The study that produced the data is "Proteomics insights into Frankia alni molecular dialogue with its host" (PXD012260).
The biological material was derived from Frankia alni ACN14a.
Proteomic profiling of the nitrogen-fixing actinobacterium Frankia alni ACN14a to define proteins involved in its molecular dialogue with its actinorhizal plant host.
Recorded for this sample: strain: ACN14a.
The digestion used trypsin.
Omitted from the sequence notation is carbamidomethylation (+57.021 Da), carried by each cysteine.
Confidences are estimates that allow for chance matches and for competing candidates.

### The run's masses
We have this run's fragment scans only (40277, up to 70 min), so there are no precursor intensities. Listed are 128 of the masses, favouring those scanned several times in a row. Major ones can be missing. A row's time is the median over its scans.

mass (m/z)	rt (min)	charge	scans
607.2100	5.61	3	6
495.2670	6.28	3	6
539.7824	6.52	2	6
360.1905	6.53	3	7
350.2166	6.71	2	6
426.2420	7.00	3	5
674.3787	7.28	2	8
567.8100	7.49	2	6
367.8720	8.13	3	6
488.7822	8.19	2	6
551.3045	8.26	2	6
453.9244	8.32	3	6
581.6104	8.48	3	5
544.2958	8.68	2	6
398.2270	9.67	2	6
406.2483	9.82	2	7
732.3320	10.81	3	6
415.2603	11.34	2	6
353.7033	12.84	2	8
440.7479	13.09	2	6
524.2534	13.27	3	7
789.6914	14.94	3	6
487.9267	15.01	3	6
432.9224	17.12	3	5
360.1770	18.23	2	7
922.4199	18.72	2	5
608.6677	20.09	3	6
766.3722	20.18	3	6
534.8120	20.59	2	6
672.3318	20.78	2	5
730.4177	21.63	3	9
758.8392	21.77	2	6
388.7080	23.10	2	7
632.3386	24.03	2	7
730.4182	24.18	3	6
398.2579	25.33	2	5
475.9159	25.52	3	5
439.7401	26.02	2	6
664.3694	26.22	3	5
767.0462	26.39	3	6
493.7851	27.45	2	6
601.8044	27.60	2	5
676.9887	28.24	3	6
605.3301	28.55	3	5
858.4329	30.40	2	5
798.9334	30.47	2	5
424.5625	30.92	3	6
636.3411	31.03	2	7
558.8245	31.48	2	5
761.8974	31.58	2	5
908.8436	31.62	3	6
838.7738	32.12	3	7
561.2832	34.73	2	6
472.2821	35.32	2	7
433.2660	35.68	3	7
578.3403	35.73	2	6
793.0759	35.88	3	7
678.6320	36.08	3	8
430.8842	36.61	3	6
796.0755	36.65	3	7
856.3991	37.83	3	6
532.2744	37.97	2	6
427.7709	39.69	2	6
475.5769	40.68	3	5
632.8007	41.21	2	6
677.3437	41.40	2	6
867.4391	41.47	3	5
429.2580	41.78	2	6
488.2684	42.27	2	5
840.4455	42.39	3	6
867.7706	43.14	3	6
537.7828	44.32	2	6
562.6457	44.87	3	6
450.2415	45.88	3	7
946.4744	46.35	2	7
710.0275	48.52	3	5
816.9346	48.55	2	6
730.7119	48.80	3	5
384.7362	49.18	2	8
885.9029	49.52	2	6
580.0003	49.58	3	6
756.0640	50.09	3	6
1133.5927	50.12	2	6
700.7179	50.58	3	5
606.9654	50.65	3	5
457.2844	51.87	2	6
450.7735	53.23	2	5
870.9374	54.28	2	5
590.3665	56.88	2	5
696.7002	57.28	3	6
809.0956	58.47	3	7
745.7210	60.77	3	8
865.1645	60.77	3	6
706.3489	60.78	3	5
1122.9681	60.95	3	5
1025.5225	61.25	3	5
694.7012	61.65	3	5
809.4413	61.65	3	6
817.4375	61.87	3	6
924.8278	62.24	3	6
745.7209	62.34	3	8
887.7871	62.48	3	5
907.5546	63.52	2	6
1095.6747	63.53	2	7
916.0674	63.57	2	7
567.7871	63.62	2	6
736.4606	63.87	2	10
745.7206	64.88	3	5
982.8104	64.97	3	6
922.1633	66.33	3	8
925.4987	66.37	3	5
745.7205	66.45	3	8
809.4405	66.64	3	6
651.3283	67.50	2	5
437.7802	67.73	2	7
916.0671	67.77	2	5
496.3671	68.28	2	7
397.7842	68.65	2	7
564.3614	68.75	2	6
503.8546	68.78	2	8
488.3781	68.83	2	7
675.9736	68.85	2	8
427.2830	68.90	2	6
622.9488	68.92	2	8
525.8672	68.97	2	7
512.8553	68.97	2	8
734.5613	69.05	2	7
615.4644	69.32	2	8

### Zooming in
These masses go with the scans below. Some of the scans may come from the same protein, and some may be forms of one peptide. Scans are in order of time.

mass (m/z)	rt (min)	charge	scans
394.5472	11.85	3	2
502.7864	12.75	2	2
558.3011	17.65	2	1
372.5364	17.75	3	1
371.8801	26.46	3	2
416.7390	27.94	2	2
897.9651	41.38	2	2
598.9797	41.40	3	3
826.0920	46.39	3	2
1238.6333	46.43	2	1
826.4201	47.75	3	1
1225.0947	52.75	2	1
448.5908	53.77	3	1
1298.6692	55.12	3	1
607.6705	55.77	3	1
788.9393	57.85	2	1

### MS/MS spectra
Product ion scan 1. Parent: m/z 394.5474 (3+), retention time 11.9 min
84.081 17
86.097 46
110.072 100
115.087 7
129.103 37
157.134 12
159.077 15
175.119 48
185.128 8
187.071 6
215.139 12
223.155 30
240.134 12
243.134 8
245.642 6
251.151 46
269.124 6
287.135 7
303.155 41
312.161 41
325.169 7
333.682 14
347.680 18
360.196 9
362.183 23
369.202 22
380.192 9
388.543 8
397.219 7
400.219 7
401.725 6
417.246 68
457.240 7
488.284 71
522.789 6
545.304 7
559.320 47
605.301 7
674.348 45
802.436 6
Candidate peptides:
1) HLEKDAALER: confident, 99%
Labelled peaks: 110.07 (immonium H), 488.28 (y4), 417.25 (y3), 175.12 (y1), 559.32 (y5), 251.15 (b2), 86.10 (immonium L/I), 674.35 (y6), 312.16 (b5²⁺), 303.16 (b5-H2O²⁺), 223.16 (a2), 362.18 (b3-H2O), 347.68 (b6²⁺), 84.08 (immonium K-NH3), 159.08 (int DA-CO), 157.13 (int AL-CO), 215.14 (int LE-CO), 380.19 (b3), 243.13 (int LE), 185.13 (int AL), 388.54 (precursor-H2O³⁺), 605.30 (b5-H2O), 287.14 (y2-NH3), 457.24 (y8-H2O²⁺), 400.22 (y3-NH3), 187.07 (int DA), 245.64 (b4-H2O²⁺), 802.44 (y7), 401.73 (y7²⁺), 522.79 (y9²⁺)

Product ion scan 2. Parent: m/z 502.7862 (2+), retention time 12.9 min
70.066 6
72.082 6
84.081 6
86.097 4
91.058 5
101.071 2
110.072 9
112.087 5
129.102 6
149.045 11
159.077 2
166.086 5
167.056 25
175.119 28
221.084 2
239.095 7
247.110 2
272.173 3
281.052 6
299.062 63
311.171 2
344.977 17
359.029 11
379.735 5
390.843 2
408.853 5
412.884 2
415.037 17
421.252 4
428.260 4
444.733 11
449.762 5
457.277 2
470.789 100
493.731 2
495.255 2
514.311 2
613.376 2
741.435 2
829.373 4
Candidate peptides:
1) VM(ox)QVLSRR: doubtful, 35%
Labelled peaks: 470.79 (precursor-CH4SO²⁺), 175.12 (y1), 444.73 (y7-NH3²⁺), 72.08 (immonium V), 112.09 (immonium R-NH3), 379.74 (y6²⁺), 86.10 (immonium L/I), 613.38 (y5-NH3), 101.07 (immonium Q), 514.31 (y4-NH3), 741.44 (y6-NH3), 311.17 (b3-CH4SO), 247.11 (b2)

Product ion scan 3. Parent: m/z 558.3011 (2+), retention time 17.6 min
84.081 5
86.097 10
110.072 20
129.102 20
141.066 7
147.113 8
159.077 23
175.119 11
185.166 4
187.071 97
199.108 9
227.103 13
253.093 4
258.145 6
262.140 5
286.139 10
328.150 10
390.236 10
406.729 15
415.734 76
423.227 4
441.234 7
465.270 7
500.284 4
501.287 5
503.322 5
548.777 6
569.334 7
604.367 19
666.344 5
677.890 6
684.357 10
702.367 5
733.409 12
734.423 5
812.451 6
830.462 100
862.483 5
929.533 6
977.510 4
Candidate peptides:
1) GEVPETLKDK: confident, 99%
Labelled peaks: 830.46 (y7), 187.07 (b2), 415.73 (y7²⁺), 159.08 (a2), 129.10 (y1-H2O), 604.37 (y5), 406.73 (y7-H2O²⁺), 227.10 (int PE), 733.41 (y6), 328.15 (int PET), 86.10 (immonium L/I), 390.24 (y3), 684.36 (int PETLKD), 286.14 (b3), 199.11 (int PE-CO), 147.11 (y1), 441.23 (int PETL), 569.33 (int PETLK), 465.27 (y8²⁺), 929.53 (y8), 812.45 (y7-H2O), 258.15 (a3), 262.14 (y2), 84.08 (immonium K-NH3), 503.32 (y4)

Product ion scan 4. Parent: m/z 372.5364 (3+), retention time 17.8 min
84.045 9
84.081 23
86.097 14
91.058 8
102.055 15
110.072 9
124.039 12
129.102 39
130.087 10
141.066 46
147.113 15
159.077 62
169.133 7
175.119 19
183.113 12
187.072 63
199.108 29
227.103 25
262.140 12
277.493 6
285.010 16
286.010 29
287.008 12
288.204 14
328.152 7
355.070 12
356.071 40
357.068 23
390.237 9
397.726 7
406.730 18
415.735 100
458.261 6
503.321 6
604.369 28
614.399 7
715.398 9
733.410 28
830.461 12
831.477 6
Same neutral mass as scan 3, in a different charge state and at about the same time. Recurring here: scan 3's y1, y2, y3, y4, y5, y6, y7 and y7²⁺.
Candidate peptides:
1) GEVPETLKDK: confident, 99%
Labelled peaks: 415.74 (y7²⁺), 187.07 (b2), 159.08 (a2), 129.10 (y1-H2O), 199.11 (int PE-CO), 604.37 (y5), 733.41 (y6), 227.10 (int PE), 84.08 (immonium K-NH3), 406.73 (y7-H2O²⁺), 147.11 (y1), 102.06 (immonium E), 86.10 (immonium L/I), 830.46 (y7), 262.14 (y2), 130.09 (y1-NH3), 390.24 (y3), 84.05 (immonium E-H2O), 715.40 (y6-H2O), 328.15 (int PET), 503.32 (y4), 458.26 (int TLKD), 277.49 (y7³⁺)

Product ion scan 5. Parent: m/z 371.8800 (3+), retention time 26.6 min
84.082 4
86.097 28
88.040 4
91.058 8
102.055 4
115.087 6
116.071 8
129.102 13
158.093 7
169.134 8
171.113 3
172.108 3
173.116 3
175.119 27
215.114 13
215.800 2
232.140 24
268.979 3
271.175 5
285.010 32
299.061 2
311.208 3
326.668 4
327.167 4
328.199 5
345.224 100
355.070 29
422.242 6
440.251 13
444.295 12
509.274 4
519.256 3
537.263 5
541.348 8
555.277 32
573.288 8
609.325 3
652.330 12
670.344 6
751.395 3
Candidate peptides:
1) ESKLDPVIGR: confident, 99%
Labelled peaks: 345.22 (y3), 555.28 (b5-H2O), 86.10 (immonium L/I), 175.12 (y1), 232.14 (y2), 215.11 (y2-NH3), 440.25 (b4-H2O), 444.30 (y4), 652.33 (b6-H2O), 541.35 (y5), 573.29 (b5), 158.09 (y1-NH3), 670.34 (b6), 271.18 (y5²⁺), 328.20 (y3-NH3), 88.04 (immonium D), 84.08 (immonium K-NH3), 102.06 (a1), 327.17 (b3-H2O), 326.67 (b6-H2O²⁺), 173.12 (y3²⁺), 751.40 (b7-H2O), 171.11 (int IG)

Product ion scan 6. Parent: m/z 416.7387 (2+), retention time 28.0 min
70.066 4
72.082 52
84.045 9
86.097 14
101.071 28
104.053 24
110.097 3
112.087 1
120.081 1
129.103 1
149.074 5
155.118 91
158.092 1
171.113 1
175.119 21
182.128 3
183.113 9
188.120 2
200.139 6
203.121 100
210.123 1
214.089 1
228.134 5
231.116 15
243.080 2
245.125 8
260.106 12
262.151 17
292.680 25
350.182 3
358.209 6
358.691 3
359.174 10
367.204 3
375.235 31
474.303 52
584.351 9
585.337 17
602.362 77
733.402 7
Candidate peptides:
1) VMQVLSR: confident, 99%
Labelled peaks: 203.12 (a2), 602.36 (y5), 72.08 (immonium V), 474.30 (y4), 375.24 (y3), 101.07 (immonium Q), 292.68 (y5-H2O²⁺), 104.05 (immonium M), 175.12 (y1), 262.15 (y2), 585.34 (y5-NH3), 231.12 (b2), 86.10 (immonium L/I), 260.11 (int MQ), 359.17 (b3), 584.35 (y5-H2O), 84.05 (immonium Q-NH3), 245.13 (y2-NH3), 733.40 (y6), 200.14 (int QV-CO), 358.21 (y3-NH3), 228.13 (int QV), 367.20 (y6²⁺), 358.69 (y6-NH3²⁺), 158.09 (y1-NH3), 112.09 (immonium R-NH3)

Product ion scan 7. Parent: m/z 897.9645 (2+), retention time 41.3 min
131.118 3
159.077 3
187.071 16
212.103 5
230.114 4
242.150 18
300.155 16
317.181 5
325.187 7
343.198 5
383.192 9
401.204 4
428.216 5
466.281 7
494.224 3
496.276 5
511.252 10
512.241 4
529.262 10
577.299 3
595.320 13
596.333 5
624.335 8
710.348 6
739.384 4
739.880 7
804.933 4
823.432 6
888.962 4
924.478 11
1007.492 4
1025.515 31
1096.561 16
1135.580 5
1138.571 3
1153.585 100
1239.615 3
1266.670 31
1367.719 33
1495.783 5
Candidate peptides:
1) GELQTIGATTLDEYRK: confident, 99%
Labelled peaks: 1153.59 (y10), 1367.72 (y12), 1266.67 (y11), 242.15 (int LQ), 1096.56 (y9), 187.07 (b2), 300.16 (b3), 595.32 (y4), 924.48 (y7), 529.26 (b5), 511.25 (b5-H2O), 624.34 (b6-H2O), 466.28 (y3), 325.19 (int LQT-H2O), 739.88 (y13-NH3²⁺), 710.35 (y5), 823.43 (y6), 1135.58 (y10-H2O), 1495.78 (y13), 343.20 (int LQT), 212.10 (int QT-H2O), 428.22 (b4), 804.93 (y14²⁺), 888.96 (precursor-H2O²⁺), 230.11 (int QT), 739.38 (y13-H2O²⁺), 512.24 (b5-NH3), 159.08 (a2), 577.30 (y10²⁺)

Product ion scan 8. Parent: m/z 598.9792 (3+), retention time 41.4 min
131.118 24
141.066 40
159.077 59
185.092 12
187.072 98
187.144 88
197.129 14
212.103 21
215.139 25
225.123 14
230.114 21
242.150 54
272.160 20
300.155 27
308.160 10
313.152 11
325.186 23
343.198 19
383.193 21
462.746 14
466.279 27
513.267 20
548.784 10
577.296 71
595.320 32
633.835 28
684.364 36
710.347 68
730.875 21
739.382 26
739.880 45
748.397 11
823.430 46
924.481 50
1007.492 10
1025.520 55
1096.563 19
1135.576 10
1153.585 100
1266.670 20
Same neutral mass as scan 7, at another charge and at about the same time. Shared peaks include scan 7's y4, y5, y6, y7, y9, y10, y10²⁺ and y11.
Candidate peptides:
1) GELQTIGATTLDEYRK: confident, 99%
Labelled peaks: 1153.59 (y10), 187.07 (b2), 187.14 (int TI-CO), 577.30 (y10²⁺), 710.35 (y5), 159.08 (a2), 1025.52 (y8), 242.15 (int LQ), 924.48 (y7), 823.43 (y6), 739.88 (y13-NH3²⁺), 684.36 (y12²⁺), 595.32 (y4), 633.84 (y11²⁺), 466.28 (y3), 300.16 (b3), 739.38 (y13-H2O²⁺), 215.14 (int TI), 325.19 (int LQT-H2O), 230.11 (int QT), 212.10 (int QT-H2O), 272.16 (a3), 1266.67 (y11), 513.27 (y8²⁺), 1096.56 (y9), 343.20 (int LQT), 197.13 (int TI-H2O), 462.75 (y7²⁺), 748.40 (y13²⁺), 1135.58 (y10-H2O), 548.78 (y9²⁺)

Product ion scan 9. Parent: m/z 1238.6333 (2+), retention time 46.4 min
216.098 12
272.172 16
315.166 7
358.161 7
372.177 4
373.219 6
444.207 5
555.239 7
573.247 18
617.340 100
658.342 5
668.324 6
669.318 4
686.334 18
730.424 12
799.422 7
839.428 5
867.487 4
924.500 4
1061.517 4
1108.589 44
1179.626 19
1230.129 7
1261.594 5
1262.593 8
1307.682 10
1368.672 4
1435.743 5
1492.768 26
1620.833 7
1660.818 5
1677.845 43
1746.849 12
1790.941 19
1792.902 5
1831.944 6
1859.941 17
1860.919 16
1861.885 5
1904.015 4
Candidate peptides:
1) SQVEEIIGQGQQAPSGHIPFTPR: confident, 99%
Labelled peaks: 617.34 (y5), 1108.59 (y10), 1677.85 (y16), 1492.77 (y14), 1790.94 (y17), 1179.63 (y11), 686.33 (b6), 573.25 (b5), 1859.94 (b18), 272.17 (y2), 1746.85 (b17), 730.42 (y6), 216.10 (b2), 1307.68 (y12), 315.17 (b3), 555.24 (b5-H2O), 1620.83 (y15), 1230.13 (precursor-NH3²⁺), 799.42 (b7), 358.16 (int VEE), 668.32 (b6-H2O), 373.22 (y3), 444.21 (b4), 1660.82 (y16-NH3), 1435.74 (y13), 839.43 (y16²⁺), 658.34 (a6), 1368.67 (b13), 1904.02 (y18), 669.32 (b6-NH3), 924.50 (y8), 867.49 (y7), 372.18 (int EEI)

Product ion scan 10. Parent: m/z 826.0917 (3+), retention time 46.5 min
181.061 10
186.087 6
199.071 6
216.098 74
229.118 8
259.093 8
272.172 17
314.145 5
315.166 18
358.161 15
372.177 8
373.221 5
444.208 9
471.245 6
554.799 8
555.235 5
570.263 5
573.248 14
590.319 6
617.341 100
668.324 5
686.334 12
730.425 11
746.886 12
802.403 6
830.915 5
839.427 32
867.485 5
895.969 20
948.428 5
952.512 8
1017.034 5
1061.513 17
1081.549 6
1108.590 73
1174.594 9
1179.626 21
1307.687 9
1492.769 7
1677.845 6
Same neutral mass as scan 9, in a different charge state and at about the same time. Recurring here: that scan's y6, y7, y10, y11, y12, y14, y16 and y16²⁺.
Candidate peptides:
1) SQVEEIIGQGQQAPSGHIPFTPR: confident, 99%
Labelled peaks: 617.34 (y5), 216.10 (b2), 1108.59 (y10), 839.43 (y16²⁺), 1179.63 (y11), 895.97 (y17²⁺), 315.17 (b3), 272.17 (y2), 358.16 (int VEE), 573.25 (b5), 746.89 (y14²⁺), 686.33 (b6), 730.43 (y6), 444.21 (b4), 1307.69 (y12), 554.80 (y10²⁺), 229.12 (int VE), 259.09 (int EE), 372.18 (int EEI), 952.51 (y18²⁺), 1492.77 (y14), 802.40 (y15-NH3²⁺), 471.25 (int VEEI), 199.07 (b2-NH3), 186.09 (int GQ), 590.32 (y11²⁺), 1677.85 (y16), 1081.55 (y20²⁺), 373.22 (y3), 1017.03 (y19²⁺), 314.15 (int QGQ), 668.32 (b6-H2O), 830.92 (y16-NH3²⁺), 867.49 (y7), 555.24 (b5-H2O)

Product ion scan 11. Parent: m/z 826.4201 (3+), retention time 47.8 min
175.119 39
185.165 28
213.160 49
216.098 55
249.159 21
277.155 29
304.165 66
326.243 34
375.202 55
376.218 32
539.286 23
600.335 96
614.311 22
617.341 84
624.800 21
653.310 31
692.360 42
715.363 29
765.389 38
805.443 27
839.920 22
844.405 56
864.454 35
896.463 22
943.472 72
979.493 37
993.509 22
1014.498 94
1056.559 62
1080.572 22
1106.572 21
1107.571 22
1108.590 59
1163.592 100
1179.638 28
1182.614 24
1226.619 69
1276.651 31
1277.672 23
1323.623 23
Candidate peptides:
1) SQVEEIIGQGQ(deam)QAPSGHIPFTPR: doubtful, 30%
2) SQVEEIIGQ(deam)GQQAPSGHIPFTPR: doubtful, 30%
3) SQVEEIIGQGQQ(deam)APSGHIPFTPR: doubtful, 30%
Same sequence; the site is what is uncertain.
Labelled peaks (first sequence): 617.34 (y5), 1108.59 (y10), 216.10 (b2), 175.12 (y1), 979.49 (b19²⁺), 1179.64 (y11), 896.46 (y17²⁺), 839.92 (y16²⁺)

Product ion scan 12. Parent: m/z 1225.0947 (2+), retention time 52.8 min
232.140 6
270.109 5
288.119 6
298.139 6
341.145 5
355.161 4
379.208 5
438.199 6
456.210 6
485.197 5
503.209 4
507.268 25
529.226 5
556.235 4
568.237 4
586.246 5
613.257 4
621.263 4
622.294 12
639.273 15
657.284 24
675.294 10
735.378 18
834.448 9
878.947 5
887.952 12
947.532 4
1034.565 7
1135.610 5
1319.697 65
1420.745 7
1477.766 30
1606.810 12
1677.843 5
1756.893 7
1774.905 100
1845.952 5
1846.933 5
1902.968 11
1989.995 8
Candidate peptides:
1) GETATSGAPAEGTPSTSLVLDQFGR: confident, 99%
Labelled peaks: 1774.91 (y17), 1319.70 (y12), 1477.77 (y14), 507.27 (y4), 657.28 (b8-H2O), 735.38 (y6), 1606.81 (y15), 887.95 (y17²⁺), 622.29 (y5), 1902.97 (y19), 675.29 (b8), 834.45 (y7), 1990.00 (y20), 1420.75 (y13), 1034.57 (y9), 1756.89 (y17-H2O), 232.14 (y2), 456.21 (int PAEGT), 298.14 (int PAE), 288.12 (b3), 586.25 (b7-H2O), 878.95 (y17-H2O²⁺), 1845.95 (y18), 379.21 (y3), 1677.84 (y16), 270.11 (b3-H2O), 1135.61 (y10), 341.15 (b4-H2O), 529.23 (b6-H2O), 947.53 (y8), 355.16 (int PAEG)

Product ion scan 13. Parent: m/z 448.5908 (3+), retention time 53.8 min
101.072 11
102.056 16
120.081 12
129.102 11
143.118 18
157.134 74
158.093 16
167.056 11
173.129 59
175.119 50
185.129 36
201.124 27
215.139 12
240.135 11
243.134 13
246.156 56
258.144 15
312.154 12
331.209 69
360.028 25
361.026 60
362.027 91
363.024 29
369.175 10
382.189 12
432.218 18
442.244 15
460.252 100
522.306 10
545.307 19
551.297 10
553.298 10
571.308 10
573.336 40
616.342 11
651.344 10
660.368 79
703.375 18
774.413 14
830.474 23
Candidate peptides:
1) ALESLGISLEGVR: confident, 99%
Labelled peaks: 460.25 (y4), 660.37 (y6), 157.13 (a2), 331.21 (y3), 173.13 (int SL-CO), 175.12 (y1), 573.34 (y5), 185.13 (b2), 201.12 (int SL), 830.47 (y8), 102.06 (immonium E), 158.09 (y1-NH3), 258.14 (int SLG), 442.24 (y4-H2O), 243.13 (int LE), 215.14 (int LE-CO), 240.14 (int SLG-H2O), 571.31 (b6), 553.30 (b6-H2O)

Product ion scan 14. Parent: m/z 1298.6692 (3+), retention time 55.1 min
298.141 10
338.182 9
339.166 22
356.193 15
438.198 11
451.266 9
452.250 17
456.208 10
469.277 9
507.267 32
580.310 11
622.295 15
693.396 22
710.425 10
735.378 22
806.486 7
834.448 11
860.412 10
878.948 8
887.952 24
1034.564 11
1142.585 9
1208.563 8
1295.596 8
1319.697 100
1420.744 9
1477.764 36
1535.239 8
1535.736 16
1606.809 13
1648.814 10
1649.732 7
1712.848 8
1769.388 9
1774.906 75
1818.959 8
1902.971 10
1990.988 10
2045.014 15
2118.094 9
Candidate peptides:
1) QQVIQLLSGYQ(deam)GKGETATSGAPAEGTPSTSLVLDQFGR at M+1: tentative, 55%
2) QQVIQLLSGYQGKGETATSGAPAEGTPSTSLVLDQFGR at M+2: doubtful, 30%
The extra dalton could be deamidation or an isotope peak.
Labelled peaks (first sequence): 1319.70 (y12), 1774.91 (y17), 1477.76 (y14), 507.27 (y4), 887.95 (y17²⁺), 693.40 (b6-NH3), 339.17 (b3-NH3), 735.38 (y6), 452.25 (b4-NH3), 1535.74 (y31²⁺), 622.30 (y5), 356.19 (b3), 1606.81 (y15), 580.31 (b5-NH3), 1034.56 (y9), 834.45 (y7), 298.14 (int PAE), 456.21 (int PAEGT), 710.43 (b6), 1902.97 (y19), 1648.81 (y33²⁺), 338.18 (b3-H2O), 1420.74 (y13), 469.28 (b4), 1769.39 (y35²⁺), 451.27 (b4-H2O), 1712.85 (y34²⁺), 878.95 (y17-H2O²⁺)

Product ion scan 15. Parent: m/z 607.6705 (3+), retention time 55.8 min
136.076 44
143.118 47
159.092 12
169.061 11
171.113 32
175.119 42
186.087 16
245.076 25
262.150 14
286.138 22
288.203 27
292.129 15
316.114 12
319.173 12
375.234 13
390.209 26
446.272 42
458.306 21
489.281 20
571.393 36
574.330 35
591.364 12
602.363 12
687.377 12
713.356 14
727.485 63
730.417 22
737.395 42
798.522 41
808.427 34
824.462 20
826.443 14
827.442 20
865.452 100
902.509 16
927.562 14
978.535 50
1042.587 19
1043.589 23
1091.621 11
Candidate peptides:
1) DKQLYTLDLGALVAGSR at M+1: fairly confident, 90%
Labelled peaks: 136.08 (immonium Y), 175.12 (y1), 390.21 (y4), 730.42 (y8), 489.28 (y5), 262.15 (y2), 319.17 (y3), 602.36 (y6)

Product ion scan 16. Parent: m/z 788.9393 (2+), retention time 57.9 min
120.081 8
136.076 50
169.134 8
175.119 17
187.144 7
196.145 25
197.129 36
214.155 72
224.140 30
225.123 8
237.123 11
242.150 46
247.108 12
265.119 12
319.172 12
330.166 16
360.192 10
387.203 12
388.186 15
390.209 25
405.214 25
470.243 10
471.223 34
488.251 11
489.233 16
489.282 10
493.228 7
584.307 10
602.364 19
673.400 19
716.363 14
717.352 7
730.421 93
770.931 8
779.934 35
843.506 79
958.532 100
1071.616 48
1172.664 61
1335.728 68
Candidate peptides:
1) QLYTLDLGALVAGSR: confident, 99%
Labelled peaks: 958.53 (y10), 730.42 (y8), 843.51 (y9), 214.16 (a2), 1335.73 (y13), 1172.66 (y12), 136.08 (immonium Y), 1071.62 (y11), 242.15 (b2), 779.93 (precursor-H2O²⁺), 224.14 (b2-H2O), 390.21 (y4), 405.21 (b3), 673.40 (y7), 602.36 (y6), 175.12 (y1), 330.17 (int TLD), 489.23 (b4-NH3), 388.19 (b3-NH3), 716.36 (b6-H2O), 387.20 (b3-H2O), 265.12 (int YT), 247.11 (int YT-H2O), 319.17 (y3), 488.25 (b4-H2O), 237.12 (int YT-CO), 489.28 (y5), 225.12 (b2-NH3), 717.35 (b6-NH3), 493.23 (int YTLD)

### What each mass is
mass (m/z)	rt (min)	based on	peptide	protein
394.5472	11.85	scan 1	HLEKDAALER	clpB
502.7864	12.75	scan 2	VM(ox)QVLSRR (only a guess)	clpB, if the peptide is right
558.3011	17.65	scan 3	GEVPETLKDK	clpB
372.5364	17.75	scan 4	GEVPETLKDK	clpB
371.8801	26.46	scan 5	ESKLDPVIGR	clpB
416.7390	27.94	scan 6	VMQVLSR	clpB
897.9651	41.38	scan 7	GELQTIGATTLDEYRK	clpB
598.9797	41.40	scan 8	GELQTIGATTLDEYRK	clpB
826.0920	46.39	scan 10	SQVEEIIGQGQQAPSGHIPFTPR	clpB
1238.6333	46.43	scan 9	SQVEEIIGQGQQAPSGHIPFTPR	clpB
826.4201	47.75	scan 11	SQVEEIIGQGQ(deam)QAPSGHIPFTPR (site uncertain)	clpB
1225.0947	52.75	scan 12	GETATSGAPAEGTPSTSLVLDQFGR	clpB
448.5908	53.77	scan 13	ALESLGISLEGVR	clpB
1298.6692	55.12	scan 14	QQVIQLLSGYQ(deam)GKGETATSGAPAEGTPSTSLVLDQFGR at M+1 (uncertain)	clpB
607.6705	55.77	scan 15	DKQLYTLDLGALVAGSR at M+1	clpB
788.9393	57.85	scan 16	QLYTLDLGALVAGSR	clpB

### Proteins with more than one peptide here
- Scans 1, 3, 4, 5, 6, 7, 8, 9, 10, 11, 12, 13, 14, 15 and 16: 11 peptides of ATP-dependent protease, Hsp 100, part of multi-chaperone system with DnaK, DnaJ, and GrpE (clpB, Q0RB85). These scans cover residues 48-83, 136-173, 181-190, 197-203, 233-257 and 312-337 of its 834 residues. Scan 2 may belong here too.